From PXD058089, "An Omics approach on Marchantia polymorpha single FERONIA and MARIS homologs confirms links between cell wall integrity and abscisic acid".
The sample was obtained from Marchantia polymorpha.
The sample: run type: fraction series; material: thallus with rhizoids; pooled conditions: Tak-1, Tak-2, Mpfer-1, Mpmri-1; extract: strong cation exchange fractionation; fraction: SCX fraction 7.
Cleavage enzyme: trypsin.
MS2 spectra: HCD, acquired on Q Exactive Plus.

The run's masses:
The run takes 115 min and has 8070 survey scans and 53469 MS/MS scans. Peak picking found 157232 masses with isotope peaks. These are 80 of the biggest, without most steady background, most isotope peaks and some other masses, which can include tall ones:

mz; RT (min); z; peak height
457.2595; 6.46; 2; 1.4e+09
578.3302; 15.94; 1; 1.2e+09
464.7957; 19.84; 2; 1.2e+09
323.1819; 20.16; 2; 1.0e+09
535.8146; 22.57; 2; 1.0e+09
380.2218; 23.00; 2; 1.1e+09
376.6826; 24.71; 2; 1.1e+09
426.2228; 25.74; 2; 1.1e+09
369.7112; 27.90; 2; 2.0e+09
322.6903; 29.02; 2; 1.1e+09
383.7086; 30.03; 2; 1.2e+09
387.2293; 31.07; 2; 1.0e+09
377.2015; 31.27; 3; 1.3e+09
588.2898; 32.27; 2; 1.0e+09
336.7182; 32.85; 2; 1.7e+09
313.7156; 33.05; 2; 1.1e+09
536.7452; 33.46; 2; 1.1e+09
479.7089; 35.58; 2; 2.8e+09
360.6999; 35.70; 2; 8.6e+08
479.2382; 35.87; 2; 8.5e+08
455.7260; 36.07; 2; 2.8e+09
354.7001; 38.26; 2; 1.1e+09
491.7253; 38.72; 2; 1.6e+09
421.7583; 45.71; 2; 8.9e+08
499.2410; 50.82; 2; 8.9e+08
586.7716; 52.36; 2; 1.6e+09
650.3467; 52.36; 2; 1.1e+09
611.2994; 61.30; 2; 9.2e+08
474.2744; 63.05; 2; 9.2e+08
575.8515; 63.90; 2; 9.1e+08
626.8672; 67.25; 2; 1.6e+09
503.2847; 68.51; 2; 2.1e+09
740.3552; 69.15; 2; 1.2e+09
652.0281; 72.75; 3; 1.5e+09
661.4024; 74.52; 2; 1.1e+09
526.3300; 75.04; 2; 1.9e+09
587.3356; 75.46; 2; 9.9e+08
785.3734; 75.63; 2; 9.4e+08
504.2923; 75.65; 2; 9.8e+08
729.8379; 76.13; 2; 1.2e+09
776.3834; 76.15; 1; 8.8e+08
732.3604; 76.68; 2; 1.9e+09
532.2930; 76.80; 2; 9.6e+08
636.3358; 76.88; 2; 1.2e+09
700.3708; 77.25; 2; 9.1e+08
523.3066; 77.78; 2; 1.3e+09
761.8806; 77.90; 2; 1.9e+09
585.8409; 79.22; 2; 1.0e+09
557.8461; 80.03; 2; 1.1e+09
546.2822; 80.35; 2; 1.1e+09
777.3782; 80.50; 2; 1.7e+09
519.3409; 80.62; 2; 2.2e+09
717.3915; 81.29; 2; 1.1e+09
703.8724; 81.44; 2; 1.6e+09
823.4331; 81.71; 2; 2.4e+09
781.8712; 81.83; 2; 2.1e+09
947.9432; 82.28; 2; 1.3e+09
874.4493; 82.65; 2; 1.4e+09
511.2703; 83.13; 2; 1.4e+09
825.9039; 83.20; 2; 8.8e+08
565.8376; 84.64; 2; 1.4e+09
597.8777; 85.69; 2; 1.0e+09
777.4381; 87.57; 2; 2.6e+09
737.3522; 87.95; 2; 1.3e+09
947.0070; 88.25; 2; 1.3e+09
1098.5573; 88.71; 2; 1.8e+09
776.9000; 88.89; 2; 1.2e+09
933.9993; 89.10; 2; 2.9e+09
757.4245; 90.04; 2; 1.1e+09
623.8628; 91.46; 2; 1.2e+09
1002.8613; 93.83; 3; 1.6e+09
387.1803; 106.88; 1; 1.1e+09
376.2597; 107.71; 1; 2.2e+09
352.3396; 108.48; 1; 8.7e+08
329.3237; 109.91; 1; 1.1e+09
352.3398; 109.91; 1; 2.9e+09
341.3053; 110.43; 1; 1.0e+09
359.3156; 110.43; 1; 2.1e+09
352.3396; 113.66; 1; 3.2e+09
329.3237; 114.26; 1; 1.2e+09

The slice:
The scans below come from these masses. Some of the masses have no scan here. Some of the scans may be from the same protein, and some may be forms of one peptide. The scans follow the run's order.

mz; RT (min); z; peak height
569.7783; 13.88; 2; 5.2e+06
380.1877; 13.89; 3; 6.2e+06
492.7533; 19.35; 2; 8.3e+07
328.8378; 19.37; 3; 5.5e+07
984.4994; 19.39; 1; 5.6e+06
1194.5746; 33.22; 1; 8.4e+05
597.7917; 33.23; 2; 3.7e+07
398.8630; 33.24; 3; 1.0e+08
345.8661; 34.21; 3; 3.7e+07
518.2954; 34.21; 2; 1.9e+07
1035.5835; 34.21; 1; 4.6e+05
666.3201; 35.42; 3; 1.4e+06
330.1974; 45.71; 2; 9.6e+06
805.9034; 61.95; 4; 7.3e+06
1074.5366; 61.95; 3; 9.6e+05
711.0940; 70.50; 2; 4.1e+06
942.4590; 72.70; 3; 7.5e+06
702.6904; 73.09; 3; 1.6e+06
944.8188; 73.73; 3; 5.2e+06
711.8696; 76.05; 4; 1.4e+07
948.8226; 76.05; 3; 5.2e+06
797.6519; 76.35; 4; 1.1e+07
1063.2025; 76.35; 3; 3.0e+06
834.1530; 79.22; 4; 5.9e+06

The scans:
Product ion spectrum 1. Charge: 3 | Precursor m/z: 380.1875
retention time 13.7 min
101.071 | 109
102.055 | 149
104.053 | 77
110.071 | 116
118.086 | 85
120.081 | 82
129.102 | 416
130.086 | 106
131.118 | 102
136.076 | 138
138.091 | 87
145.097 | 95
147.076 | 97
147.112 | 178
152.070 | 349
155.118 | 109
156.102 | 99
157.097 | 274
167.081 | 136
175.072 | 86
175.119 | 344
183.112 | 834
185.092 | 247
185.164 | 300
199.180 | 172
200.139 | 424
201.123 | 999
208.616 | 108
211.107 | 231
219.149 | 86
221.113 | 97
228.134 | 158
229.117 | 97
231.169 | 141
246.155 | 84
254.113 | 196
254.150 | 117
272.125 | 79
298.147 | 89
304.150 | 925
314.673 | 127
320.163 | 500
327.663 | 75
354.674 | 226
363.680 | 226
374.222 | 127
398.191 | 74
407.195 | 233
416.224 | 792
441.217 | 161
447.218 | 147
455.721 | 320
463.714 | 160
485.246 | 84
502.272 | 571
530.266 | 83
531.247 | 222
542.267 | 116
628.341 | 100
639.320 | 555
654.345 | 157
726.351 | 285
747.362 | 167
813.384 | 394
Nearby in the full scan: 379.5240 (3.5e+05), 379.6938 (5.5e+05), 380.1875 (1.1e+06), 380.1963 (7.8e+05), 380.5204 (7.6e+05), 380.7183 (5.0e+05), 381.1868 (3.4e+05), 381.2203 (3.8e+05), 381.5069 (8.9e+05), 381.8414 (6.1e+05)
Possible peptides:
1) EVPSSPTHER	very strong, 99%
Protein: Uncharacterized protein (MARPO_0081s0068, A0A2R6WKH0)
Fragment ions:
101.071 | 109 (?)
102.055 | 149 (a1+)
104.053 | 77 (?)
110.071 | 116 (imm. H)
118.086 | 85 (?)
120.081 | 82 (?)
129.102 | 416 (?)
130.086 | 106 (?)
131.118 | 102 (?)
136.076 | 138 (?)
138.091 | 87 (?)
145.097 | 95 (?)
147.076 | 97 (?)
147.112 | 178 (?)
152.070 | 349 (?)
155.118 | 109 (?)
156.102 | 99 (?)
157.097 | 274 (?)
167.081 | 136 (?)
175.072 | 86 (?)
175.119 | 344 (y1+)
183.112 | 834 (?)
185.092 | 247 (?)
185.164 | 300 (?)
199.180 | 172 (?)
200.139 | 424 (?)
201.123 | 999 (a2+)
208.616 | 108 (?)
211.107 | 231 (b2-H2O+)
219.149 | 86 (?)
221.113 | 97 (y3++)
228.134 | 158 (?)
229.117 | 97 (b2+)
231.169 | 141 (?)
246.155 | 84 (?)
254.113 | 196 (internal PSS-H2O)
254.150 | 117 (?)
272.125 | 79 (internal PSS)
298.147 | 89 (?)
304.150 | 925 (y8+++)
314.673 | 127 (?)
320.163 | 500 (y5++)
327.663 | 75 (?)
354.674 | 226 (y6-H2O++)
363.680 | 226 (y6++)
374.222 | 127 (?)
398.191 | 74 (y7-H2O++)
407.195 | 233 (y7++)
416.224 | 792 (?)
441.217 | 161 (y3+)
447.218 | 147 (?)
455.721 | 320 (y8++)
463.714 | 160 (?)
485.246 | 84 (?)
502.272 | 571 (?)
530.266 | 83 (?)
531.247 | 222 (?)
542.267 | 116 (y4+)
628.341 | 100 (?)
639.320 | 555 (y5+)
654.345 | 157 (?)
726.351 | 285 (y6+)
747.362 | 167 (?)
813.384 | 394 (y7+)

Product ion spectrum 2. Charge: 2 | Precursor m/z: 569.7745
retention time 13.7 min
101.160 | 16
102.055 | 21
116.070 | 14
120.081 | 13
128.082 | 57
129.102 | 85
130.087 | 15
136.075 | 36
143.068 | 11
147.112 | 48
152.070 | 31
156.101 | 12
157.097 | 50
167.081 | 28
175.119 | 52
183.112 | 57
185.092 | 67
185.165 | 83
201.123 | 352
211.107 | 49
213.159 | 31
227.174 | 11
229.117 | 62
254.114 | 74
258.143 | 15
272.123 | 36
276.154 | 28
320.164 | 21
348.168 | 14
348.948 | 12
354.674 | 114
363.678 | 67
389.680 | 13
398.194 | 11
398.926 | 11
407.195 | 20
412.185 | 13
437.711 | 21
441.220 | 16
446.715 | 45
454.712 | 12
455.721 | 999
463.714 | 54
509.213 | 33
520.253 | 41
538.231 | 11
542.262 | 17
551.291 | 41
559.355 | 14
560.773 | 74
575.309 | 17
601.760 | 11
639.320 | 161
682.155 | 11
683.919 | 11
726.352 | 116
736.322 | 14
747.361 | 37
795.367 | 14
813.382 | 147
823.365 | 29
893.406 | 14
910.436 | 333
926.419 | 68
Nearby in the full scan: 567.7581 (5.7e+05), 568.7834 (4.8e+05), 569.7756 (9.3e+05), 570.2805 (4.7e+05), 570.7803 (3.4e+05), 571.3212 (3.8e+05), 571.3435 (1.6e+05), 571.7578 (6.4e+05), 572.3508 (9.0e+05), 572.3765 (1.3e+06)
The same neutral mass as scan 1, at another charge and at about the same time. Shared peaks include that scan's y4+, y5+, y5++, y6+, y6++, y7+, y7++ and y8++.
Possible peptides:
1) EVPSSPTHER	strong, 90%
Protein: Uncharacterized protein (MARPO_0081s0068, A0A2R6WKH0)
Fragment ions:
101.160 | 16 (?)
102.055 | 21 (a1+)
116.070 | 14 (?)
120.081 | 13 (?)
128.082 | 57 (?)
129.102 | 85 (?)
130.087 | 15 (?)
136.075 | 36 (?)
143.068 | 11 (?)
147.112 | 48 (?)
152.070 | 31 (?)
156.101 | 12 (?)
157.097 | 50 (internal PS-CO)
167.081 | 28 (internal PS-H2O)
175.119 | 52 (y1+)
183.112 | 57 (?)
185.092 | 67 (internal PS)
185.165 | 83 (?)
201.123 | 352 (a2+)
211.107 | 49 (b2-H2O+)
213.159 | 31 (?)
227.174 | 11 (?)
229.117 | 62 (b2+)
254.114 | 74 (internal PSS-H2O)
258.143 | 15 (?)
272.123 | 36 (internal PSS)
276.154 | 28 (?)
320.164 | 21 (y5++)
348.168 | 14 (?)
348.948 | 12 (?)
354.674 | 114 (y6-H2O++)
363.678 | 67 (y6++)
389.680 | 13 (?)
398.194 | 11 (y7-H2O++)
398.926 | 11 (?)
407.195 | 20 (y7++)
412.185 | 13 (?)
437.711 | 21 (?)
441.220 | 16 (y3+)
446.715 | 45 (y8-H2O++)
454.712 | 12 (?)
455.721 | 999 (y8++)
463.714 | 54 (?)
509.213 | 33 (?)
520.253 | 41 (?)
538.231 | 11 (?)
542.262 | 17 (y4+)
551.291 | 41 (?)
559.355 | 14 (?)
560.773 | 74 (precursor-H2O++)
575.309 | 17 (?)
601.760 | 11 (?)
639.320 | 161 (y5+)
682.155 | 11 (?)
683.919 | 11 (?)
726.352 | 116 (y6+)
736.322 | 14 (?)
747.361 | 37 (?)
795.367 | 14 (y7-H2O+)
813.382 | 147 (y7+)
823.365 | 29 (?)
893.406 | 14 (y8-NH3+)
910.436 | 333 (y8+)
926.419 | 68 (?)

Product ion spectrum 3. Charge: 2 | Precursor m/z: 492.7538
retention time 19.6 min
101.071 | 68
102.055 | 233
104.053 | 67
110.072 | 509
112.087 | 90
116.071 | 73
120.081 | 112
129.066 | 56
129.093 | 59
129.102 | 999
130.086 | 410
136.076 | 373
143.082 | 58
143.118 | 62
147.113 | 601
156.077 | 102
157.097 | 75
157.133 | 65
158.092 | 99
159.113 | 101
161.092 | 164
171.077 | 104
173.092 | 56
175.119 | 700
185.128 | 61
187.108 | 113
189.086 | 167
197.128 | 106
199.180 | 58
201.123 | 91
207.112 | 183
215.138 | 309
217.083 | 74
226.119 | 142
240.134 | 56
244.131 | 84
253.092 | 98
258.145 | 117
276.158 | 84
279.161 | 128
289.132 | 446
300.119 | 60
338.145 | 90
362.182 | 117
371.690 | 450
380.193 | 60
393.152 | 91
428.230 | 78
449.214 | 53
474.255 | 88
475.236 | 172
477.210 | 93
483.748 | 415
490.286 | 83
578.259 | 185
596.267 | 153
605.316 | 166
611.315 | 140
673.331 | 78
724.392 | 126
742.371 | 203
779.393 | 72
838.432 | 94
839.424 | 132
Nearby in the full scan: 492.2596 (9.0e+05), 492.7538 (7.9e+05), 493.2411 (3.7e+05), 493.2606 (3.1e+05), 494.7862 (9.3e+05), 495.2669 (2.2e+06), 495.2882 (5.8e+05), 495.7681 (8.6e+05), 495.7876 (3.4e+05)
Possible peptides:
1) ELHDTLEK	very strong, 99%
Protein: Uncharacterized protein (MARPO_0081s0068, A0A2R6WKH0)
Fragment ions:
101.071 | 68 (?)
102.055 | 233 (a1+)
104.053 | 67 (?)
110.072 | 509 (imm. H)
112.087 | 90 (?)
116.071 | 73 (?)
120.081 | 112 (?)
129.066 | 56 (?)
129.093 | 59 (?)
129.102 | 999 (y1-H2O+)
130.086 | 410 (y1-NH3+)
136.076 | 373 (?)
143.082 | 58 (?)
143.118 | 62 (?)
147.113 | 601 (y1+)
156.077 | 102 (?)
157.097 | 75 (?)
157.133 | 65 (?)
158.092 | 99 (?)
159.113 | 101 (?)
161.092 | 164 (?)
171.077 | 104 (?)
173.092 | 56 (?)
175.119 | 700 (?)
185.128 | 61 (?)
187.108 | 113 (?)
189.086 | 167 (internal DT-CO)
197.128 | 106 (?)
199.180 | 58 (?)
201.123 | 91 (?)
207.112 | 183 (?)
215.138 | 309 (a2+)
217.083 | 74 (internal DT)
226.119 | 142 (?)
240.134 | 56 (?)
244.131 | 84 (?)
253.092 | 98 (internal HD)
258.145 | 117 (y2-H2O+)
276.158 | 84 (y2+)
279.161 | 128 (?)
289.132 | 446 (?)
300.119 | 60 (?)
338.145 | 90 (?)
362.182 | 117 (b3-H2O+)
371.690 | 450 (y6++)
380.193 | 60 (b3+)
393.152 | 91 (?)
428.230 | 78 (y7++)
449.214 | 53 (?)
474.255 | 88 (?)
475.236 | 172 (?)
477.210 | 93 (b4-H2O+)
483.748 | 415 (precursor-H2O++)
490.286 | 83 (y4+)
578.259 | 185 (b5-H2O+)
596.267 | 153 (b5+)
605.316 | 166 (y5+)
611.315 | 140 (?)
673.331 | 78 (?)
724.392 | 126 (?)
742.371 | 203 (y6+)
779.393 | 72 (?)
838.432 | 94 (y7-NH3+)
839.424 | 132 (?)

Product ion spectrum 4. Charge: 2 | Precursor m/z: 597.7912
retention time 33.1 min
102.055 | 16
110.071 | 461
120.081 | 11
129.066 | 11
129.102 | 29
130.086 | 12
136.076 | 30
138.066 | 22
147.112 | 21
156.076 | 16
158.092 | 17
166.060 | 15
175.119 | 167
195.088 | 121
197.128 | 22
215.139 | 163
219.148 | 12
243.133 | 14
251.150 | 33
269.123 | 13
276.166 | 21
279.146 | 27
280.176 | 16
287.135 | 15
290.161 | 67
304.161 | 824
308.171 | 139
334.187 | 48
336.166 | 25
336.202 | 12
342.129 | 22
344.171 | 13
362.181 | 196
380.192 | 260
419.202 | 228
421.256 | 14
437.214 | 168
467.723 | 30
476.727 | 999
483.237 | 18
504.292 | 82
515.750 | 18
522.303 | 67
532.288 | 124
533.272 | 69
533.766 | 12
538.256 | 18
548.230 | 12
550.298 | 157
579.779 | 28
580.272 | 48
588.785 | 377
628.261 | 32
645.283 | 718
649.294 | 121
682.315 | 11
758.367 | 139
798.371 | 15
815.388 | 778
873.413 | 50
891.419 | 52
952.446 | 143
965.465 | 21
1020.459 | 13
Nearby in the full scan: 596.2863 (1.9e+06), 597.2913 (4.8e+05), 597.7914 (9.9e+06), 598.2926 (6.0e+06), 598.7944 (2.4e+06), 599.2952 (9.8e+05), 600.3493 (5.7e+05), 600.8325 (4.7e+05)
Possible peptides:
1) EIHGLPEDER	very strong, 99%
Protein: Uncharacterized protein (MARPO_0081s0068, A0A2R6WKH0)
Fragment ions:
102.055 | 16 (a1+)
110.071 | 461 (imm. H)
120.081 | 11 (?)
129.066 | 11 (?)
129.102 | 29 (?)
130.086 | 12 (?)
136.076 | 30 (?)
138.066 | 22 (?)
147.112 | 21 (?)
156.076 | 16 (?)
158.092 | 17 (y1-NH3+)
166.060 | 15 (?)
175.119 | 167 (y1+)
195.088 | 121 (internal HG)
197.128 | 22 (?)
215.139 | 163 (a2+)
219.148 | 12 (?)
243.133 | 14 (b2+)
251.150 | 33 (internal IH)
269.123 | 13 (?)
276.166 | 21 (?)
279.146 | 27 (?)
280.176 | 16 (?)
287.135 | 15 (y2-NH3+)
290.161 | 67 (?)
304.161 | 824 (y2+)
308.171 | 139 (internal IHG)
334.187 | 48 (?)
336.166 | 25 (?)
336.202 | 12 (?)
342.129 | 22 (internal PED)
344.171 | 13 (?)
362.181 | 196 (b3-H2O+)
380.192 | 260 (b3+)
419.202 | 228 (b4-H2O+)
421.256 | 14 (internal IHGL)
437.214 | 168 (b4+)
467.723 | 30 (y8-H2O++)
476.727 | 999 (y8++)
483.237 | 18 (?)
504.292 | 82 (?)
515.750 | 18 (?)
522.303 | 67 (a5+)
532.288 | 124 (b5-H2O+)
533.272 | 69 (y9++)
533.766 | 12 (?)
538.256 | 18 (?)
548.230 | 12 (y4+)
550.298 | 157 (b5+)
579.779 | 28 (?)
580.272 | 48 (?)
588.785 | 377 (precursor-H2O++)
628.261 | 32 (y5-NH3+)
645.283 | 718 (y5+)
649.294 | 121 (?)
682.315 | 11 (?)
758.367 | 139 (y6+)
798.371 | 15 (?)
815.388 | 778 (y7+)
873.413 | 50 (b8-H2O+)
891.419 | 52 (b8+)
952.446 | 143 (y8+)
965.465 | 21 (?)
1020.459 | 13 (b9+)

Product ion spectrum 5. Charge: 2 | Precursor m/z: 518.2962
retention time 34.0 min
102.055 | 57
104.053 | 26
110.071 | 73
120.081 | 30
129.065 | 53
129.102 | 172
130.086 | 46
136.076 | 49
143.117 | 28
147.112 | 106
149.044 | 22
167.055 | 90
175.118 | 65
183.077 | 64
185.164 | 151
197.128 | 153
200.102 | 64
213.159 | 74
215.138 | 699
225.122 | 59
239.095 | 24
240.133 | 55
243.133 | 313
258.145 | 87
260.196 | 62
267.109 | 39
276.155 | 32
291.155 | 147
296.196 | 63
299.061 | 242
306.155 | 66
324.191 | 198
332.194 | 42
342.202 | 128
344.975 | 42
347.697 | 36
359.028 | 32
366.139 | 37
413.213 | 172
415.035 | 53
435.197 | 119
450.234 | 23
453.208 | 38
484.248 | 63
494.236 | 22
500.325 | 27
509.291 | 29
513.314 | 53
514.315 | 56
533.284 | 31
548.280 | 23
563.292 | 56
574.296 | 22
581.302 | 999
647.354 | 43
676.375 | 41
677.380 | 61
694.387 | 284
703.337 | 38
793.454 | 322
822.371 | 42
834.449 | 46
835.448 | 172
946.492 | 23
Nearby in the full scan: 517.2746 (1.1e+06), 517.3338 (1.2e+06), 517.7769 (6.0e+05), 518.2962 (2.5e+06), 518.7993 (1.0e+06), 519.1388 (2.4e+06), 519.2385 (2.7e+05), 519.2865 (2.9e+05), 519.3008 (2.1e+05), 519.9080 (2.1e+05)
Possible peptides:
1) EIVLPAHEK	very strong, 99%
Protein: Uncharacterized protein (MARPO_0081s0068, A0A2R6WKH0)
Fragment ions:
102.055 | 57 (a1+)
104.053 | 26 (?)
110.071 | 73 (imm. H)
120.081 | 30 (?)
129.065 | 53 (?)
129.102 | 172 (y1-H2O+)
130.086 | 46 (y1-NH3+)
136.076 | 49 (?)
143.117 | 28 (?)
147.112 | 106 (y1+)
149.044 | 22 (?)
167.055 | 90 (?)
175.118 | 65 (?)
183.077 | 64 (?)
185.164 | 151 (internal IV-CO)
197.128 | 153 (?)
200.102 | 64 (?)
213.159 | 74 (internal IV)
215.138 | 699 (a2+)
225.122 | 59 (b2-H2O+)
239.095 | 24 (?)
240.133 | 55 (?)
243.133 | 313 (b2+)
258.145 | 87 (y2-H2O+)
260.196 | 62 (?)
267.109 | 39 (internal HE)
276.155 | 32 (y2+)
291.155 | 147 (y5++)
296.196 | 63 (?)
299.061 | 242 (?)
306.155 | 66 (internal PAH)
324.191 | 198 (b3-H2O+)
332.194 | 42 (?)
342.202 | 128 (b3+)
344.975 | 42 (?)
347.697 | 36 (y6++)
359.028 | 32 (?)
366.139 | 37 (?)
413.213 | 172 (y3+)
415.035 | 53 (?)
435.197 | 119 (internal PAHE)
450.234 | 23 (?)
453.208 | 38 (?)
484.248 | 63 (y4+)
494.236 | 22 (?)
500.325 | 27 (?)
509.291 | 29 (precursor-H2O++)
513.314 | 53 (?)
514.315 | 56 (?)
533.284 | 31 (?)
548.280 | 23 (?)
563.292 | 56 (y5-H2O+)
574.296 | 22 (?)
581.302 | 999 (y5+)
647.354 | 43 (?)
676.375 | 41 (y6-H2O+)
677.380 | 61 (?)
694.387 | 284 (y6+)
703.337 | 38 (?)
793.454 | 322 (y7+)
822.371 | 42 (?)
834.449 | 46 (?)
835.448 | 172 (?)
946.492 | 23 (?)

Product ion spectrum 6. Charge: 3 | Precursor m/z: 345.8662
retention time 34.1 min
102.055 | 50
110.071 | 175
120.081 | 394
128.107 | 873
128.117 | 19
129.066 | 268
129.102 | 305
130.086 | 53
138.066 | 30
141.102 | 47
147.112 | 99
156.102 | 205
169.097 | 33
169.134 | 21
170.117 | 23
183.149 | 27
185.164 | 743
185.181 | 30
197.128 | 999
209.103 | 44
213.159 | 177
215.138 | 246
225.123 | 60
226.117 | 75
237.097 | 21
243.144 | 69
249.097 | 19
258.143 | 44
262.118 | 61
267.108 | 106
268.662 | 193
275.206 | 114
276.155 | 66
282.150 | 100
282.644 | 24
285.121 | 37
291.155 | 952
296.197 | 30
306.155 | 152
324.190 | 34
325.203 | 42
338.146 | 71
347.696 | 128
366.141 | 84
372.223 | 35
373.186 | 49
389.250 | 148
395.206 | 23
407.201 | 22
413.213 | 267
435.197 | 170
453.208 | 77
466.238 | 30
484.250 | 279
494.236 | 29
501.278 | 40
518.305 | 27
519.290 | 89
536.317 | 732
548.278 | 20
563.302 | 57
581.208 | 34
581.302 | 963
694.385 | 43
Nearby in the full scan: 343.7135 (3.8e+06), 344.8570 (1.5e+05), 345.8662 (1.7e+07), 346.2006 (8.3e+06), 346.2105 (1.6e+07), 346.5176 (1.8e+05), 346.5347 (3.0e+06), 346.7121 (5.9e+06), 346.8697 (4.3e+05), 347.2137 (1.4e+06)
Same neutral mass as scan 5, at another charge and at about the same time. The peaks in common include that scan's y1+, y2+, y3+, y4+, y5+, y5++, y6+ and y6++.
Possible peptides:
1) EIVLPAHEK	very strong, 99%
Protein: Uncharacterized protein (MARPO_0081s0068, A0A2R6WKH0)
Fragment ions:
102.055 | 50 (a1+)
110.071 | 175 (imm. H)
120.081 | 394 (?)
128.107 | 873 (?)
128.117 | 19 (?)
129.066 | 268 (?)
129.102 | 305 (y1-H2O+)
130.086 | 53 (y1-NH3+)
138.066 | 30 (?)
141.102 | 47 (?)
147.112 | 99 (y1+)
156.102 | 205 (?)
169.097 | 33 (?)
169.134 | 21 (?)
170.117 | 23 (?)
183.149 | 27 (?)
185.164 | 743 (?)
185.181 | 30 (?)
197.128 | 999 (?)
209.103 | 44 (?)
213.159 | 177 (?)
215.138 | 246 (a2+)
225.123 | 60 (b2-H2O+)
226.117 | 75 (?)
237.097 | 21 (?)
243.144 | 69 (?)
249.097 | 19 (?)
258.143 | 44 (y2-H2O+)
262.118 | 61 (?)
267.108 | 106 (?)
268.662 | 193 (?)
275.206 | 114 (?)
276.155 | 66 (y2+)
282.150 | 100 (y5-H2O++)
282.644 | 24 (y5-NH3++)
285.121 | 37 (?)
291.155 | 952 (y5++)
296.197 | 30 (?)
306.155 | 152 (internal PAH)
324.190 | 34 (b3-H2O+)
325.203 | 42 (?)
338.146 | 71 (internal AHE)
347.696 | 128 (y6++)
366.141 | 84 (?)
372.223 | 35 (?)
373.186 | 49 (?)
389.250 | 148 (?)
395.206 | 23 (y3-H2O+)
407.201 | 22 (?)
413.213 | 267 (y3+)
435.197 | 170 (internal PAHE)
453.208 | 77 (?)
466.238 | 30 (y4-H2O+)
484.250 | 279 (y4+)
494.236 | 29 (?)
501.278 | 40 (?)
518.305 | 27 (?)
519.290 | 89 (?)
536.317 | 732 (?)
548.278 | 20 (?)
563.302 | 57 (?)
581.208 | 34 (?)
581.302 | 963 (y5+)
694.385 | 43 (y6+)

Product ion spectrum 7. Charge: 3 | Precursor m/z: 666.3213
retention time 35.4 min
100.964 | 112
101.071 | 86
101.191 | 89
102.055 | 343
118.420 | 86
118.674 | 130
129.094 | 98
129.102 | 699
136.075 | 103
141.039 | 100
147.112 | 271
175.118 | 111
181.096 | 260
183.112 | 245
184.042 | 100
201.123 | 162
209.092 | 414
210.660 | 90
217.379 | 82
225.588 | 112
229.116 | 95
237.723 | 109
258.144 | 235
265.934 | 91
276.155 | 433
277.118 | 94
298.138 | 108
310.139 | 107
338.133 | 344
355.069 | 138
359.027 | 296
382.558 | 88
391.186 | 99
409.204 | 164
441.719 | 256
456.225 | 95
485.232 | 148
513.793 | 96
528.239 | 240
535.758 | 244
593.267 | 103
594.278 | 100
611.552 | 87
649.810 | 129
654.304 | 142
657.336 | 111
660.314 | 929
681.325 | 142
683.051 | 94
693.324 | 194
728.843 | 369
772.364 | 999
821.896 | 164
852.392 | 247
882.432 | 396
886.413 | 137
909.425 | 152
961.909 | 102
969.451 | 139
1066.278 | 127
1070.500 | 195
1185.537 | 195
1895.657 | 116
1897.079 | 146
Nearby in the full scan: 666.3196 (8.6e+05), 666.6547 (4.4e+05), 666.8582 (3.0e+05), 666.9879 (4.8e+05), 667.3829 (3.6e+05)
Possible peptides:
1) QPEVSASLDTSPEKHDEK	very strong, 99%
Protein: Uncharacterized protein (MARPO_0081s0068, A0A2R6WKH0)
Fragment ions:
100.964 | 112 (?)
101.071 | 86 (a1+)
101.191 | 89 (?)
102.055 | 343 (imm. E)
118.420 | 86 (?)
118.674 | 130 (?)
129.094 | 98 (?)
129.102 | 699 (y1-H2O+)
136.075 | 103 (?)
141.039 | 100 (?)
147.112 | 271 (y1+)
175.118 | 111 (?)
181.096 | 260 (?)
183.112 | 245 (internal SL-H2O)
184.042 | 100 (?)
201.123 | 162 (internal SL)
209.092 | 414 (b2-NH3+)
210.660 | 90 (?)
217.379 | 82 (?)
225.588 | 112 (?)
229.116 | 95 (internal EV)
237.723 | 109 (?)
258.144 | 235 (y2-H2O+)
265.934 | 91 (?)
276.155 | 433 (y2+)
277.118 | 94 (?)
298.138 | 108 (?)
310.139 | 107 (?)
338.133 | 344 (b3-NH3+)
355.069 | 138 (?)
359.027 | 296 (?)
382.558 | 88 (?)
391.186 | 99 (y3+)
409.204 | 164 (?)
441.719 | 256 (y7++)
456.225 | 95 (?)
485.232 | 148 (y8++)
513.793 | 96 (?)
528.239 | 240 (y4+)
535.758 | 244 (y9++)
593.267 | 103 (y10++)
594.278 | 100 (b6-H2O+)
611.552 | 87 (?)
649.810 | 129 (y11++)
654.304 | 142 (?)
657.336 | 111 (?)
660.314 | 929 (precursor-H2O+++)
681.325 | 142 (b7-H2O+)
683.051 | 94 (?)
693.324 | 194 (y12++)
728.843 | 369 (y13++)
772.364 | 999 (y14++)
821.896 | 164 (y15++)
852.392 | 247 (b16-H2O++)
882.432 | 396 (y7+)
886.413 | 137 (y16++)
909.425 | 152 (b9-H2O+)
961.909 | 102 (?)
969.451 | 139 (y8+)
1066.278 | 127 (?)
1070.500 | 195 (y9+)
1185.537 | 195 (y10+)
1895.657 | 116 (?)
1897.079 | 146 (?)

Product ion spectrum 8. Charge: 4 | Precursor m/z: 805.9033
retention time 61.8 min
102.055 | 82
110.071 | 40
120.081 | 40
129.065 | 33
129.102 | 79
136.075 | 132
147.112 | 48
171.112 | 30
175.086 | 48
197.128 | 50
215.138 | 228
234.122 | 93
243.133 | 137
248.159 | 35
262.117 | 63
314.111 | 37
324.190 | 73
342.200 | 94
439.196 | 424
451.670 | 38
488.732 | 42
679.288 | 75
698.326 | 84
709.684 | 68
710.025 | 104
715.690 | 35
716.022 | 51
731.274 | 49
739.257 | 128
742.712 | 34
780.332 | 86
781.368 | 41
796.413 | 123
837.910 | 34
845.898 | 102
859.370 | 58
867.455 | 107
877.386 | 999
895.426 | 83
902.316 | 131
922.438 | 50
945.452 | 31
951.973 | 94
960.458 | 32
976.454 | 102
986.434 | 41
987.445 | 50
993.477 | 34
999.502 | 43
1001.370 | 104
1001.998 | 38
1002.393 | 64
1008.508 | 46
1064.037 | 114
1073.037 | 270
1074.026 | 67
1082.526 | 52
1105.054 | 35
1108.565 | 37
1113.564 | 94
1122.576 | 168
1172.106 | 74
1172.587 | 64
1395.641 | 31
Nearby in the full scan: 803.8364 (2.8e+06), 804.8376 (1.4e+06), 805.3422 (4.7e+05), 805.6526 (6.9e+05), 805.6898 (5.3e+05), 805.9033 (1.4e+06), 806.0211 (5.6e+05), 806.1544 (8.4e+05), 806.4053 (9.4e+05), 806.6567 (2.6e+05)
Possible peptides:
1) EIVLPAHEKDTVKEPEAEEVVPTSSNEDK at M+1	strong, 90%
Protein: Uncharacterized protein (MARPO_0081s0068, A0A2R6WKH0)
Fragment ions:
102.055 | 82 (a1+)
110.071 | 40 (imm. H)
120.081 | 40 (?)
129.065 | 33 (?)
129.102 | 79 (y1-H2O+)
136.075 | 132 (?)
147.112 | 48 (y1+)
171.112 | 30 (?)
175.086 | 48 (?)
197.128 | 50 (internal VP)
215.138 | 228 (a2+)
234.122 | 93 (?)
243.133 | 137 (b2+)
248.159 | 35 (?)
262.117 | 63 (?)
314.111 | 37 (?)
324.190 | 73 (b3-H2O+)
342.200 | 94 (b3+)
439.196 | 424 (y8++)
451.670 | 38 (?)
488.732 | 42 (y9++)
679.288 | 75 (y6+)
698.326 | 84 (?)
709.684 | 68 (?)
710.025 | 104 (?)
715.690 | 35 (b19+++)
716.022 | 51 (b19+++ isotope)
731.274 | 49 (?)
739.257 | 128 (?)
742.712 | 34 (?)
780.332 | 86 (y7+)
781.368 | 41 (?)
796.413 | 123 (?)
837.910 | 34 (?)
845.898 | 102 (?)
859.370 | 58 (y8-H2O+)
867.455 | 107 (?)
877.386 | 999 (y8+)
895.426 | 83 (?)
902.316 | 131 (?)
922.438 | 50 (y25+++)
945.452 | 31 (?)
951.973 | 94 (?)
960.458 | 32 (?)
976.454 | 102 (y9+)
986.434 | 41 (?)
987.445 | 50 (?)
993.477 | 34 (?)
999.502 | 43 (b18-H2O++)
1001.370 | 104 (?)
1001.998 | 38 (?)
1002.393 | 64 (?)
1008.508 | 46 (b18++)
1064.037 | 114 (b19-H2O++)
1073.037 | 270 (b19++)
1074.026 | 67 (?)
1082.526 | 52 (?)
1105.054 | 35 (?)
1108.565 | 37 (?)
1113.564 | 94 (b20-H2O++)
1122.576 | 168 (b20++)
1172.106 | 74 (b21++)
1172.587 | 64 (?)
1395.641 | 31 (?)

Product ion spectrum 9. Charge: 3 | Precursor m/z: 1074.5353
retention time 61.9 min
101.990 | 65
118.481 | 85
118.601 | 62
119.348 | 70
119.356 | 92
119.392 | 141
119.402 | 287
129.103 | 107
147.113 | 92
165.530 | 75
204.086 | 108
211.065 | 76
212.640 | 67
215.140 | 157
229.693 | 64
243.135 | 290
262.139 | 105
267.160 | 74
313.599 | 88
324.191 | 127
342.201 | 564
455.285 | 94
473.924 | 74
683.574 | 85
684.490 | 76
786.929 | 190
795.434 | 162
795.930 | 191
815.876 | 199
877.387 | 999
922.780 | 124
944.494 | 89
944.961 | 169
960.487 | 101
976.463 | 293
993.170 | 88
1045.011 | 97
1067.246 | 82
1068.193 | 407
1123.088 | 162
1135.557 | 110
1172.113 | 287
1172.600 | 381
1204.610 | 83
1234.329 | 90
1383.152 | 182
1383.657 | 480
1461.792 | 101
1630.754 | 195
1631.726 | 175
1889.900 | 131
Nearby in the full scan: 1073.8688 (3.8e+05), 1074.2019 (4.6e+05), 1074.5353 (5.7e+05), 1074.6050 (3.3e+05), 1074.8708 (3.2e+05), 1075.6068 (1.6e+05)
Possible peptides:
1) EIVLPAHEKDTVKEPEAEEVVPTSSNEDK at M+2	strong, 90%
Protein: Uncharacterized protein (MARPO_0081s0068, A0A2R6WKH0)
Fragment ions:
101.990 | 65 (?)
118.481 | 85 (?)
118.601 | 62 (?)
119.348 | 70 (?)
119.356 | 92 (?)
119.392 | 141 (?)
119.402 | 287 (?)
129.103 | 107 (y1-H2O+)
147.113 | 92 (y1+)
165.530 | 75 (?)
204.086 | 108 (?)
211.065 | 76 (?)
212.640 | 67 (?)
215.140 | 157 (a2+)
229.693 | 64 (?)
243.135 | 290 (b2+)
262.139 | 105 (y2+)
267.160 | 74 (?)
313.599 | 88 (?)
324.191 | 127 (b3-H2O+)
342.201 | 564 (b3+)
455.285 | 94 (b4+)
473.924 | 74 (?)
683.574 | 85 (?)
684.490 | 76 (?)
786.929 | 190 (b14-NH3++)
795.434 | 162 (b14++)
795.930 | 191 (b14++ isotope)
815.876 | 199 (y15++)
877.387 | 999 (y8+)
922.780 | 124 (?)
944.494 | 89 (?)
944.961 | 169 (?)
960.487 | 101 (?)
976.463 | 293 (y9+)
993.170 | 88 (?)
1045.011 | 97 (?)
1067.246 | 82 (?)
1068.193 | 407 (precursor-NH3+++)
1123.088 | 162 (?)
1135.557 | 110 (?)
1172.113 | 287 (b21++)
1172.600 | 381 (?)
1204.610 | 83 (?)
1234.329 | 90 (?)
1383.152 | 182 (y25++)
1383.657 | 480 (y25++ isotope)
1461.792 | 101 (?)
1630.754 | 195 (y15+)
1631.726 | 175 (?)
1889.900 | 131 (?)

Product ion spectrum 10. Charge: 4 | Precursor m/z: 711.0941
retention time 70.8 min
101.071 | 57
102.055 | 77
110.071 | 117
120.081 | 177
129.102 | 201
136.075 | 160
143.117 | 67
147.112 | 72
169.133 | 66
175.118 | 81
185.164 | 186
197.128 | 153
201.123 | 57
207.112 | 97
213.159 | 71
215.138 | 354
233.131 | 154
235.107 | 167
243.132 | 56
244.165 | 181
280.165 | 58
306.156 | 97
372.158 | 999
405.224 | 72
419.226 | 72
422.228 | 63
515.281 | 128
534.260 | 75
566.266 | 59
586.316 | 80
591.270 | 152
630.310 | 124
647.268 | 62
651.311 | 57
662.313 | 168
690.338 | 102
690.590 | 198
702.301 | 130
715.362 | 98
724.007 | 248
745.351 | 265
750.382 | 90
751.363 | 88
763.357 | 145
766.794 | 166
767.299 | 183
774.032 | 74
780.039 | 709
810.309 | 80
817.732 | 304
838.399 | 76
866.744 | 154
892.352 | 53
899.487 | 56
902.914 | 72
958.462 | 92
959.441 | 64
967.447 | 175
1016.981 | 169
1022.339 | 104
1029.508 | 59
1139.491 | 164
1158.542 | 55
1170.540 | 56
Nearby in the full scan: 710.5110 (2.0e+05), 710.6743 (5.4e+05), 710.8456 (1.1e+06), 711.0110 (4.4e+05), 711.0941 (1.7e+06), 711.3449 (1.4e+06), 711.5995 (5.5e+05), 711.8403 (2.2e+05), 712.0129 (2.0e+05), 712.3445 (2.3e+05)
Possible peptides:
1) EIM(+15.99)LPAHVEESVTETEADKEAPSSPK at M+1	very strong, 99%
Protein: Uncharacterized protein (MARPO_0081s0068, A0A2R6WKH0)
Fragment ions:
101.071 | 57 (?)
102.055 | 77 (a1+)
110.071 | 117 (imm. H)
120.081 | 177 (?)
129.102 | 201 (y1-H2O+)
136.075 | 160 (?)
143.117 | 67 (?)
147.112 | 72 (y1+)
169.133 | 66 (?)
175.118 | 81 (?)
185.164 | 186 (?)
197.128 | 153 (?)
201.123 | 57 (internal VT)
207.112 | 97 (?)
213.159 | 71 (?)
215.138 | 354 (a2+)
233.131 | 154 (?)
235.107 | 167 (?)
243.132 | 56 (b2+)
244.165 | 181 (y2+)
280.165 | 58 (?)
306.156 | 97 (internal PAH)
372.158 | 999 (b3-H2O+)
405.224 | 72 (internal PAHV)
419.226 | 72 (?)
422.228 | 63 (y8++)
515.281 | 128 (y5+)
534.260 | 75 (?)
566.266 | 59 (?)
586.316 | 80 (y6+)
591.270 | 152 (?)
630.310 | 124 (y12++)
647.268 | 62 (?)
651.311 | 57 (?)
662.313 | 168 (?)
690.338 | 102 (?)
690.590 | 198 (?)
702.301 | 130 (?)
715.362 | 98 (y7+)
724.007 | 248 (y20+++)
745.351 | 265 (y14++)
750.382 | 90 (?)
751.363 | 88 (?)
763.357 | 145 (?)
766.794 | 166 (?)
767.299 | 183 (?)
774.032 | 74 (?)
780.039 | 709 (y22+++)
810.309 | 80 (?)
817.732 | 304 (y23+++)
838.399 | 76 (y16++)
866.744 | 154 (y24+++)
892.352 | 53 (?)
899.487 | 56 (?)
902.914 | 72 (y17++)
958.462 | 92 (?)
959.441 | 64 (?)
967.447 | 175 (y18++)
1016.981 | 169 (y19++)
1022.339 | 104 (?)
1029.508 | 59 (y10+)
1139.491 | 164 (?)
1158.542 | 55 (y11+)
1170.540 | 56 (?)

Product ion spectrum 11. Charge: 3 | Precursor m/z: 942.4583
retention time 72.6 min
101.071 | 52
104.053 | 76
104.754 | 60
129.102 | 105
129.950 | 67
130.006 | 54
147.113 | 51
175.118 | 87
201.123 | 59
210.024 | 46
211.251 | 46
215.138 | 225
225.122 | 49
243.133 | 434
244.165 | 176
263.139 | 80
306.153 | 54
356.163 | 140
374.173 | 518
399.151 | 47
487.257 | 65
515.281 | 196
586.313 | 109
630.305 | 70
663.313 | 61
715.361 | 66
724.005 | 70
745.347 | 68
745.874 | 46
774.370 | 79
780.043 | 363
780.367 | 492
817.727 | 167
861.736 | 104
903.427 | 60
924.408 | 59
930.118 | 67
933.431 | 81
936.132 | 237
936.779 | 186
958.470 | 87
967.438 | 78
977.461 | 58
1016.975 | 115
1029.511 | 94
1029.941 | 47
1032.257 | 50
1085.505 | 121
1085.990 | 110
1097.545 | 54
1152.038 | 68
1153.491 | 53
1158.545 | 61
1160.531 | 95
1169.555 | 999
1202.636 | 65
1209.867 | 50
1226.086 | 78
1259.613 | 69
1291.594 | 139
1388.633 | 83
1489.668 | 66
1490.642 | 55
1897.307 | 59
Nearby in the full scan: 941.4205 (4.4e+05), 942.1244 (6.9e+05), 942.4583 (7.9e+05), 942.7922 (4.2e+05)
Possible peptides:
1) EIMLPAHVEESVTETEADKEAPSSPK at M+1	very strong, 99%
Protein: Uncharacterized protein (MARPO_0081s0068, A0A2R6WKH0)
Fragment ions:
101.071 | 52 (?)
104.053 | 76 (imm. M)
104.754 | 60 (?)
129.102 | 105 (y1-H2O+)
129.950 | 67 (?)
130.006 | 54 (?)
147.113 | 51 (y1+)
175.118 | 87 (?)
201.123 | 59 (internal VT)
210.024 | 46 (?)
211.251 | 46 (?)
215.138 | 225 (a2+)
225.122 | 49 (b2-H2O+)
243.133 | 434 (b2+)
244.165 | 176 (y2+)
263.139 | 80 (?)
306.153 | 54 (internal PAH)
356.163 | 140 (b3-H2O+)
374.173 | 518 (b3+)
399.151 | 47 (?)
487.257 | 65 (b4+)
515.281 | 196 (y5+)
586.313 | 109 (y6+)
630.305 | 70 (y12++)
663.313 | 61 (?)
715.361 | 66 (y7+)
724.005 | 70 (?)
745.347 | 68 (y14++)
745.874 | 46 (?)
774.370 | 79 (b14-H2O++)
780.043 | 363 (?)
780.367 | 492 (?)
817.727 | 167 (y23+++)
861.736 | 104 (?)
903.427 | 60 (?)
924.408 | 59 (?)
930.118 | 67 (?)
933.431 | 81 (?)
936.132 | 237 (precursor-H2O+++)
936.779 | 186 (?)
958.470 | 87 (y9+)
967.438 | 78 (y18++)
977.461 | 58 (?)
1016.975 | 115 (y19++)
1029.511 | 94 (y10+)
1029.941 | 47 (?)
1032.257 | 50 (?)
1085.505 | 121 (y20++)
1085.990 | 110 (?)
1097.545 | 54 (?)
1152.038 | 68 (?)
1153.491 | 53 (?)
1158.545 | 61 (y11+)
1160.531 | 95 (y22-H2O++)
1169.555 | 999 (y22++)
1202.636 | 65 (?)
1209.867 | 50 (?)
1226.086 | 78 (y23++)
1259.613 | 69 (y12+)
1291.594 | 139 (y24++)
1388.633 | 83 (y13+)
1489.668 | 66 (y14+)
1490.642 | 55 (?)
1897.307 | 59 (?)

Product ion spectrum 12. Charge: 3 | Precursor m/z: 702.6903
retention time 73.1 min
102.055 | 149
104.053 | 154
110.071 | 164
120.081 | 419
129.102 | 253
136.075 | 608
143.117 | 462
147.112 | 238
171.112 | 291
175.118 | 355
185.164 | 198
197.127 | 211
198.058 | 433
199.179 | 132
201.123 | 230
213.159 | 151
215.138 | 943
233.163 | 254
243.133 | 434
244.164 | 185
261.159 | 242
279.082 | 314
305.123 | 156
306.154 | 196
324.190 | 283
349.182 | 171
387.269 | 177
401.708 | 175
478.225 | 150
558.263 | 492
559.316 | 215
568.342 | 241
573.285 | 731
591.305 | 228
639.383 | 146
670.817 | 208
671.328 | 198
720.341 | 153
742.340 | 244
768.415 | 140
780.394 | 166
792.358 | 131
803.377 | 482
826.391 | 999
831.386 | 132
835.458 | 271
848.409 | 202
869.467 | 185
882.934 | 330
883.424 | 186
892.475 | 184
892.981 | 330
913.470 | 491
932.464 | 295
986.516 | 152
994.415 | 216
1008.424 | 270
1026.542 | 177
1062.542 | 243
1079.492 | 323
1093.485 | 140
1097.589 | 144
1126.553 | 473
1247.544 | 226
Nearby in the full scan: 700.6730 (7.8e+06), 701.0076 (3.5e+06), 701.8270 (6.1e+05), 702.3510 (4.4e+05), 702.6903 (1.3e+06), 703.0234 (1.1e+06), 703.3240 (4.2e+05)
Possible peptides:
1) EIVLPAHVEESVTEPEAEK	strong, 90%
Protein: Uncharacterized protein (MARPO_0081s0068, A0A2R6WKH0)
Fragment ions:
102.055 | 149 (a1+)
104.053 | 154 (?)
110.071 | 164 (imm. H)
120.081 | 419 (?)
129.102 | 253 (y1-H2O+)
136.075 | 608 (?)
143.117 | 462 (?)
147.112 | 238 (y1+)
171.112 | 291 (?)
175.118 | 355 (?)
185.164 | 198 (?)
197.127 | 211 (?)
198.058 | 433 (?)
199.179 | 132 (?)
201.123 | 230 (?)
213.159 | 151 (?)
215.138 | 943 (a2+)
233.163 | 254 (?)
243.133 | 434 (b2+)
244.164 | 185 (?)
261.159 | 242 (?)
279.082 | 314 (?)
305.123 | 156 (?)
306.154 | 196 (internal PAH)
324.190 | 283 (b3-H2O+)
349.182 | 171 (?)
387.269 | 177 (?)
401.708 | 175 (?)
478.225 | 150 (?)
558.263 | 492 (?)
559.316 | 215 (?)
568.342 | 241 (?)
573.285 | 731 (y5+)
591.305 | 228 (?)
639.383 | 146 (?)
670.817 | 208 (?)
671.328 | 198 (?)
720.341 | 153 (?)
742.340 | 244 (y13++)
768.415 | 140 (?)
780.394 | 166 (?)
792.358 | 131 (?)
803.377 | 482 (y7+)
826.391 | 999 (y15++)
831.386 | 132 (?)
835.458 | 271 (?)
848.409 | 202 (?)
869.467 | 185 (?)
882.934 | 330 (y16++)
883.424 | 186 (?)
892.475 | 184 (?)
892.981 | 330 (?)
913.470 | 491 (?)
932.464 | 295 (y17++)
986.516 | 152 (?)
994.415 | 216 (?)
1008.424 | 270 (?)
1026.542 | 177 (?)
1062.542 | 243 (?)
1079.492 | 323 (?)
1093.485 | 140 (?)
1097.589 | 144 (?)
1126.553 | 473 (?)
1247.544 | 226 (y11+)
Probable co-eluting peptide: M(+15.99)MSGM(+15.99)YLGDLVR (2+, m/z 702.82): y1+ 175.118, b2+ 279.082, y3+ 387.269, y5+ 559.316, y7+ 835.458, y10+ 1126.553

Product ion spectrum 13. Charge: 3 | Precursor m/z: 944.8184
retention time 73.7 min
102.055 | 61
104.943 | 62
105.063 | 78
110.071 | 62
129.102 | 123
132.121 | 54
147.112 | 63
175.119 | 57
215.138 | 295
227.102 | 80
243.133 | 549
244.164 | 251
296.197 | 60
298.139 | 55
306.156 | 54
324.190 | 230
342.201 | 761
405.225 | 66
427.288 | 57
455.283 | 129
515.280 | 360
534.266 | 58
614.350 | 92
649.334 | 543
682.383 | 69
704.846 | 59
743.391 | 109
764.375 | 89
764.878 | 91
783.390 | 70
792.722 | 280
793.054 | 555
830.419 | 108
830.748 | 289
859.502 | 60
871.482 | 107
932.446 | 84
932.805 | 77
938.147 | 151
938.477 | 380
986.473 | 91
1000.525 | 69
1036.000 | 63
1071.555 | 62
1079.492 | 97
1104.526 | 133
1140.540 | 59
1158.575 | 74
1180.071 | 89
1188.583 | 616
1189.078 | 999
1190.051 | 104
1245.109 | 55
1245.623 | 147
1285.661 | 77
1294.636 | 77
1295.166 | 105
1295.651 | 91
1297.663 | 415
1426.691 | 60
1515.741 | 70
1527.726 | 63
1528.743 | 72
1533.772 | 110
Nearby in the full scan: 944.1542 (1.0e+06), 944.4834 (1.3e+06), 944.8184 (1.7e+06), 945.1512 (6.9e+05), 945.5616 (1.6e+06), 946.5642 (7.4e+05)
Possible peptides:
1) EIVLPAHVEESVTEPEAEKEVPSSPK at M+2	very strong, 99%
Protein: Uncharacterized protein (MARPO_0081s0068, A0A2R6WKH0)
Fragment ions:
102.055 | 61 (a1+)
104.943 | 62 (?)
105.063 | 78 (?)
110.071 | 62 (imm. H)
129.102 | 123 (y1-H2O+)
132.121 | 54 (?)
147.112 | 63 (y1+)
175.119 | 57 (?)
215.138 | 295 (a2+)
227.102 | 80 (internal EP)
243.133 | 549 (b2+)
244.164 | 251 (y2+)
296.197 | 60 (?)
298.139 | 55 (internal PEA)
306.156 | 54 (internal PAH)
324.190 | 230 (b3-H2O+)
342.201 | 761 (b3+)
405.225 | 66 (internal PAHV)
427.288 | 57 (a4+)
455.283 | 129 (b4+)
515.280 | 360 (y5+)
534.266 | 58 (internal PAHVE)
614.350 | 92 (y6+)
649.334 | 543 (y12++)
682.383 | 69 (?)
704.846 | 59 (y13-H2O++)
743.391 | 109 (y7+)
764.375 | 89 (y14++)
764.878 | 91 (y14++ isotope)
783.390 | 70 (?)
792.722 | 280 (?)
793.054 | 555 (?)
830.419 | 108 (y23+++)
830.748 | 289 (y23+++ isotope)
859.502 | 60 (b8+)
871.482 | 107 (y8+)
932.446 | 84 (?)
932.805 | 77 (?)
938.147 | 151 (precursor-H2O+++)
938.477 | 380 (precursor-NH3+++)
986.473 | 91 (y18++)
1000.525 | 69 (y9+)
1036.000 | 63 (y19++)
1071.555 | 62 (y10+)
1079.492 | 97 (?)
1104.526 | 133 (y20++)
1140.540 | 59 (?)
1158.575 | 74 (b21++)
1180.071 | 89 (y22-NH3++)
1188.583 | 616 (y22++)
1189.078 | 999 (y22++ isotope)
1190.051 | 104 (?)
1245.109 | 55 (y23++)
1245.623 | 147 (?)
1285.661 | 77 (b12-H2O+)
1294.636 | 77 (y24++)
1295.166 | 105 (?)
1295.651 | 91 (?)
1297.663 | 415 (y12+)
1426.691 | 60 (y13+)
1515.741 | 70 (b14-H2O+)
1527.726 | 63 (y14+)
1528.743 | 72 (?)
1533.772 | 110 (b14+)

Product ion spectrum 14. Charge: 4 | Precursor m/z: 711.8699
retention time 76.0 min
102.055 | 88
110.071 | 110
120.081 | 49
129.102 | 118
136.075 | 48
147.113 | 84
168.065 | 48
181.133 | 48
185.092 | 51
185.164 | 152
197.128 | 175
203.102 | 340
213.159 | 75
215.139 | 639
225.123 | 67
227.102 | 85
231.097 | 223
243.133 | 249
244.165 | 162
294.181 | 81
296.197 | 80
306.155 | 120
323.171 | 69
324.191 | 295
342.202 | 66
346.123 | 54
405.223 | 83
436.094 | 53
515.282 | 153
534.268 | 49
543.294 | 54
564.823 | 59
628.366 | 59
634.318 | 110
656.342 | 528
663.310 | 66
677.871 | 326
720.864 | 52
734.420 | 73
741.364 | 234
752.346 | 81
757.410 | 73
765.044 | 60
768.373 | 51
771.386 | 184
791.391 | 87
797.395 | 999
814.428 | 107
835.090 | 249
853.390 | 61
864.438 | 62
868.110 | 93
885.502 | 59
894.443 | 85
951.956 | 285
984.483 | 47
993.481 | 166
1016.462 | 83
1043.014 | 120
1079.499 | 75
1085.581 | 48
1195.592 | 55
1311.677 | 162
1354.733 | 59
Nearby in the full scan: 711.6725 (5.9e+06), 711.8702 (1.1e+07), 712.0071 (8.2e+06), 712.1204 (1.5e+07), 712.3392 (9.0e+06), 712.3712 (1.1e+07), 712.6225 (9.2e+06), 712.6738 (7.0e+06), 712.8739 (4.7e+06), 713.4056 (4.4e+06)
Against scan 12, this peptide measures about 738.40 Da heavier. Shared peaks include that scan's b2+ and y1+. Moved by the same mass, divided by the ion's charge: that scan's y5+ to 1311.677 (y12+ here), y15++ to 1195.592 (y22++ here).
Possible peptides:
1) EIVLPAHVEESVTEPEAEKELPSSPK	very strong, 99%
Protein: Uncharacterized protein (MARPO_0081s0068, A0A2R6WKH0)
Fragment ions:
102.055 | 88 (a1+)
110.071 | 110 (imm. H)
120.081 | 49 (?)
129.102 | 118 (y1-H2O+)
136.075 | 48 (?)
147.113 | 84 (y1+)
168.065 | 48 (?)
181.133 | 48 (?)
185.092 | 51 (internal PS)
185.164 | 152 (internal IV-CO)
197.128 | 175 (?)
203.102 | 340 (internal TE-CO)
213.159 | 75 (internal IV)
215.139 | 639 (a2+)
225.123 | 67 (b2-H2O+)
227.102 | 85 (internal EP)
231.097 | 223 (internal TE)
243.133 | 249 (b2+)
244.165 | 162 (y2+)
294.181 | 81 (?)
296.197 | 80 (?)
306.155 | 120 (internal PAH)
323.171 | 69 (?)
324.191 | 295 (b3-H2O+)
342.202 | 66 (b3+)
346.123 | 54 (internal EES)
405.223 | 83 (internal PAHV)
436.094 | 53 (?)
515.282 | 153 (y5+)
534.268 | 49 (internal PAHVE)
543.294 | 54 (y10++)
564.823 | 59 (?)
628.366 | 59 (y6+)
634.318 | 110 (?)
656.342 | 528 (y12++)
663.310 | 66 (internal PAHVEE)
677.871 | 326 (?)
720.864 | 52 (y13++)
734.420 | 73 (?)
741.364 | 234 (y20+++)
752.346 | 81 (?)
757.410 | 73 (y7+)
765.044 | 60 (y21+++)
768.373 | 51 (?)
771.386 | 184 (y14++)
791.391 | 87 (?)
797.395 | 999 (y22+++)
814.428 | 107 (?)
835.090 | 249 (y23+++)
853.390 | 61 (?)
864.438 | 62 (y16++)
868.110 | 93 (y24+++)
885.502 | 59 (y8+)
894.443 | 85 (?)
951.956 | 285 (?)
984.483 | 47 (y18-H2O++)
993.481 | 166 (y18++)
1016.462 | 83 (?)
1043.014 | 120 (y19++)
1079.499 | 75 (?)
1085.581 | 48 (y10+)
1195.592 | 55 (y22++)
1311.677 | 162 (y12+)
1354.733 | 59 (?)

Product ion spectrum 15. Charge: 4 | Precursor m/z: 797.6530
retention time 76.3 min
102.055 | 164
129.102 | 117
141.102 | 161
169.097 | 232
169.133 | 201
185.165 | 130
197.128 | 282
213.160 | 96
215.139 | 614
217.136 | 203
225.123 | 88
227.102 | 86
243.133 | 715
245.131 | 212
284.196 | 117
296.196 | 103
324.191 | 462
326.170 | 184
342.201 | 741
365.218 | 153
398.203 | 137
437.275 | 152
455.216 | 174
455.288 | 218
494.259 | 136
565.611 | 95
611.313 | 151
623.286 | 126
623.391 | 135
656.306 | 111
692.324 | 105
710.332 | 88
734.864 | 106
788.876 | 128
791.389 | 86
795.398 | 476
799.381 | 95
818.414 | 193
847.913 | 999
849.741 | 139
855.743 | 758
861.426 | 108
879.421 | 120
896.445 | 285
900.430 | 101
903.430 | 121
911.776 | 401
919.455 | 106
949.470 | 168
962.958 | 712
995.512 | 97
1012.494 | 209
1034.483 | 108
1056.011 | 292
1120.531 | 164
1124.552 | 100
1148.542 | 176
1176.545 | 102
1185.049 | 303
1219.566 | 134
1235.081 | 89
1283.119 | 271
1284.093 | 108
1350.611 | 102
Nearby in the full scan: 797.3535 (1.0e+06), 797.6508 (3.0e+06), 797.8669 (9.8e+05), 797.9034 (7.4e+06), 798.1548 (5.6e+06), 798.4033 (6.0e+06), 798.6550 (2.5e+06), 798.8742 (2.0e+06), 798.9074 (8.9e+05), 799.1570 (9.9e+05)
Possible peptides:
1) EIVLPAPVEESVTEPESEKEVTPSPTHEK	very strong, 99%
Protein: Uncharacterized protein (MARPO_0081s0068, A0A2R6WKH0)
Fragment ions:
102.055 | 164 (a1+)
129.102 | 117 (y1-H2O+)
141.102 | 161 (internal PA-CO)
169.097 | 232 (internal PA)
169.133 | 201 (internal PV-CO)
185.165 | 130 (internal IV-CO)
197.128 | 282 (internal PV)
213.160 | 96 (internal IV)
215.139 | 614 (a2+)
217.136 | 203 (?)
225.123 | 88 (b2-H2O+)
227.102 | 86 (internal EP)
243.133 | 715 (b2+)
245.131 | 212 (?)
284.196 | 117 (?)
296.196 | 103 (?)
324.191 | 462 (b3-H2O+)
326.170 | 184 (internal PVE)
342.201 | 741 (b3+)
365.218 | 153 (internal PAPV)
398.203 | 137 (y7++)
437.275 | 152 (b4-H2O+)
455.216 | 174 (internal PVEE)
455.288 | 218 (b4+)
494.259 | 136 (internal PAPVE)
565.611 | 95 (y15+++)
611.313 | 151 (y5+)
623.286 | 126 (?)
623.391 | 135 (?)
656.306 | 111 (?)
692.324 | 105 (?)
710.332 | 88 (?)
734.864 | 106 (y13++)
788.876 | 128 (?)
791.389 | 86 (?)
795.398 | 476 (y7+)
799.381 | 95 (y14++)
818.414 | 193 (?)
847.913 | 999 (y15++)
849.741 | 139 (?)
855.743 | 758 (y23+++)
861.426 | 108 (?)
879.421 | 120 (y24+++)
896.445 | 285 (y8+)
900.430 | 101 (?)
903.430 | 121 (y16-H2O++)
911.776 | 401 (y25+++)
919.455 | 106 (?)
949.470 | 168 (y26+++)
962.958 | 712 (y17++)
995.512 | 97 (y9+)
1012.494 | 209 (y18++)
1034.483 | 108 (?)
1056.011 | 292 (y19++)
1120.531 | 164 (y20++)
1124.552 | 100 (y10+)
1148.542 | 176 (?)
1176.545 | 102 (y21-NH3++)
1185.049 | 303 (y21++)
1219.566 | 134 (?)
1235.081 | 89 (?)
1283.119 | 271 (y23++)
1284.093 | 108 (?)
1350.611 | 102 (?)
Probable co-eluting peptide: MIMGQDTPDNGFLR (2+, m/z 797.87): b2+ 245.131, y7+ 818.414, y8+ 919.455, y9+ 1034.483, y11+ 1219.566, y12+ 1350.611

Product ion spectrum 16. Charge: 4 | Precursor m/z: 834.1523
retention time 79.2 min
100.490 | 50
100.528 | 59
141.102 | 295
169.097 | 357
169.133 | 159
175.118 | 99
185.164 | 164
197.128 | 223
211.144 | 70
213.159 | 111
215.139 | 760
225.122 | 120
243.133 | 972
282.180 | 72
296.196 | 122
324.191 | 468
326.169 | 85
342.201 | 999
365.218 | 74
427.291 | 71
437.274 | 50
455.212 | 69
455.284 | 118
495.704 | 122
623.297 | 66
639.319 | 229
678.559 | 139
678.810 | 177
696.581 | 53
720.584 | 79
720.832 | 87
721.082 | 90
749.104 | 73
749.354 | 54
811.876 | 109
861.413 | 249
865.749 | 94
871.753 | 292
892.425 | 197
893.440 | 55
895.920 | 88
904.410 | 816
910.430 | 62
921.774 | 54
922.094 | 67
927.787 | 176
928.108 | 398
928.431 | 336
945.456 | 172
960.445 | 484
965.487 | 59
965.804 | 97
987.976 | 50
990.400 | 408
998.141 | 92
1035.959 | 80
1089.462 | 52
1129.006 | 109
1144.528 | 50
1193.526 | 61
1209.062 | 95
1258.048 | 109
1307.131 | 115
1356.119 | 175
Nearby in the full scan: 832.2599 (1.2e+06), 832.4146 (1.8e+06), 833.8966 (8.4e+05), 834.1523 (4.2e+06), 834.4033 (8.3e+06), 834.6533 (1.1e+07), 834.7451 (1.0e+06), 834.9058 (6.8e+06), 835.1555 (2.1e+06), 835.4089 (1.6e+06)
Possible peptides:
1) EIVLPAPVEESVTEHEVEKEVPSS(+79.97)PTHER	moderate, 80%
2) EIVLPAPVEESVTEHEVEKEVPS(+79.97)SPTHER	very weak, 10%
Protein: Uncharacterized protein (MARPO_0081s0068, A0A2R6WKH0)
Fragment ions under the best match:
100.490 | 50 (?)
100.528 | 59 (?)
141.102 | 295 (internal PA-CO)
169.097 | 357 (internal PA)
169.133 | 159 (internal PV-CO)
175.118 | 99 (y1+)
185.164 | 164 (internal IV-CO)
197.128 | 223 (internal PV)
211.144 | 70 (internal LP)
213.159 | 111 (internal IV)
215.139 | 760 (a2+)
225.122 | 120 (b2-H2O+)
243.133 | 972 (b2+)
282.180 | 72 (internal LPA)
296.196 | 122 (?)
324.191 | 468 (b3-H2O+)
326.169 | 85 (internal PVE)
342.201 | 999 (b3+)
365.218 | 74 (internal PAPV)
427.291 | 71 (a4+)
437.274 | 50 (b4-H2O+)
455.212 | 69 (internal PVEE)
455.284 | 118 (b4+)
495.704 | 122 (y8++)
623.297 | 66 (internal PAPVEE)
639.319 | 229 (y5+)
678.559 | 139 (?)
678.810 | 177 (?)
696.581 | 53 (?)
720.584 | 79 (?)
720.832 | 87 (?)
721.082 | 90 (?)
749.104 | 73 (?)
749.354 | 54 (?)
811.876 | 109 (?)
861.413 | 249 (?)
865.749 | 94 (?)
871.753 | 292 (?)
892.425 | 197 (y8-H3PO4+)
893.440 | 55 (?)
895.920 | 88 (?)
904.410 | 816 (y23+++)
910.430 | 62 (?)
921.774 | 54 (?)
922.094 | 67 (?)
927.787 | 176 (?)
928.108 | 398 (?)
928.431 | 336 (?)
945.456 | 172 (?)
960.445 | 484 (y25+++)
965.487 | 59 (?)
965.804 | 97 (?)
987.976 | 50 (?)
990.400 | 408 (y8+)
998.141 | 92 (y26+++)
1035.959 | 80 (y17++)
1089.462 | 52 (y9+)
1129.006 | 109 (y19++)
1144.528 | 50 (?)
1193.526 | 61 (y20++)
1209.062 | 95 (y21-H3PO4++)
1258.048 | 109 (y21++)
1307.131 | 115 (y23-H3PO4++)
1356.119 | 175 (y23++)

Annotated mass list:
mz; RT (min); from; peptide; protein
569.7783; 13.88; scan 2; EVPSSPTHER; Uncharacterized protein (A0A2R6WKH0)
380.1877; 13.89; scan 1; EVPSSPTHER; Uncharacterized protein (A0A2R6WKH0)
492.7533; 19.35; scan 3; ELHDTLEK; Uncharacterized protein (A0A2R6WKH0)
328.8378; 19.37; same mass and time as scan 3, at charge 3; ELHDTLEK; Uncharacterized protein (A0A2R6WKH0)
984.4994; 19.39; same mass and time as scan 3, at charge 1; ELHDTLEK; Uncharacterized protein (A0A2R6WKH0)
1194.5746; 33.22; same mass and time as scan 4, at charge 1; EIHGLPEDER; Uncharacterized protein (A0A2R6WKH0)
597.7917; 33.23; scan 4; EIHGLPEDER; Uncharacterized protein (A0A2R6WKH0)
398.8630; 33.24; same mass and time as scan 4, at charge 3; EIHGLPEDER; Uncharacterized protein (A0A2R6WKH0)
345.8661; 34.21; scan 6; EIVLPAHEK; Uncharacterized protein (A0A2R6WKH0)
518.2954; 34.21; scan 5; EIVLPAHEK; Uncharacterized protein (A0A2R6WKH0)
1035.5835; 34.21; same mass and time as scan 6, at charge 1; EIVLPAHEK; Uncharacterized protein (A0A2R6WKH0)
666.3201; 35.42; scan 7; QPEVSASLDTSPEKHDEK; Uncharacterized protein (A0A2R6WKH0)
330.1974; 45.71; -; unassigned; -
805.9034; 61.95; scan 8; EIVLPAHEKDTVKEPEAEEVVPTSSNEDK at M+1; Uncharacterized protein (A0A2R6WKH0)
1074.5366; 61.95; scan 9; EIVLPAHEKDTVKEPEAEEVVPTSSNEDK at M+2; Uncharacterized protein (A0A2R6WKH0)
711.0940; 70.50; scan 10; EIM(+15.99)LPAHVEESVTETEADKEAPSSPK at M+1; Uncharacterized protein (A0A2R6WKH0)
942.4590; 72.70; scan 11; EIMLPAHVEESVTETEADKEAPSSPK at M+1; Uncharacterized protein (A0A2R6WKH0)
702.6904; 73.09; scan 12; EIVLPAHVEESVTEPEAEK; Uncharacterized protein (A0A2R6WKH0)
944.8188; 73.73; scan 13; EIVLPAHVEESVTEPEAEKEVPSSPK at M+2; Uncharacterized protein (A0A2R6WKH0)
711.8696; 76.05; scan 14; EIVLPAHVEESVTEPEAEKELPSSPK; Uncharacterized protein (A0A2R6WKH0)
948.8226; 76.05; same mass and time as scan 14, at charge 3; EIVLPAHVEESVTEPEAEKELPSSPK; Uncharacterized protein (A0A2R6WKH0)
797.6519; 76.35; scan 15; EIVLPAPVEESVTEPESEKEVTPSPTHEK; Uncharacterized protein (A0A2R6WKH0)
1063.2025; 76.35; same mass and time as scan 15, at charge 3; EIVLPAPVEESVTEPESEKEVTPSPTHEK; Uncharacterized protein (A0A2R6WKH0)
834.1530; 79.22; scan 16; EIVLPAPVEESVTEHEVEKEVPSS(+79.97)PTHER (site uncertain); Uncharacterized protein (A0A2R6WKH0)

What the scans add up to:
- Scans 1, 2, 3, 4, 5, 6, 7, 8, 9, 10, 11, 12, 13, 14, 15 and 16: 12 peptides of Uncharacterized protein (MARPO_0081s0068, A0A2R6WKH0). These scans cover residues 3739-3764, 4199-4227, 4925-4953, 5068-5085, 5452-5459, 5497-5522, 5611-5620, 6037-6065 and 6125-6150 of its 9934 residues.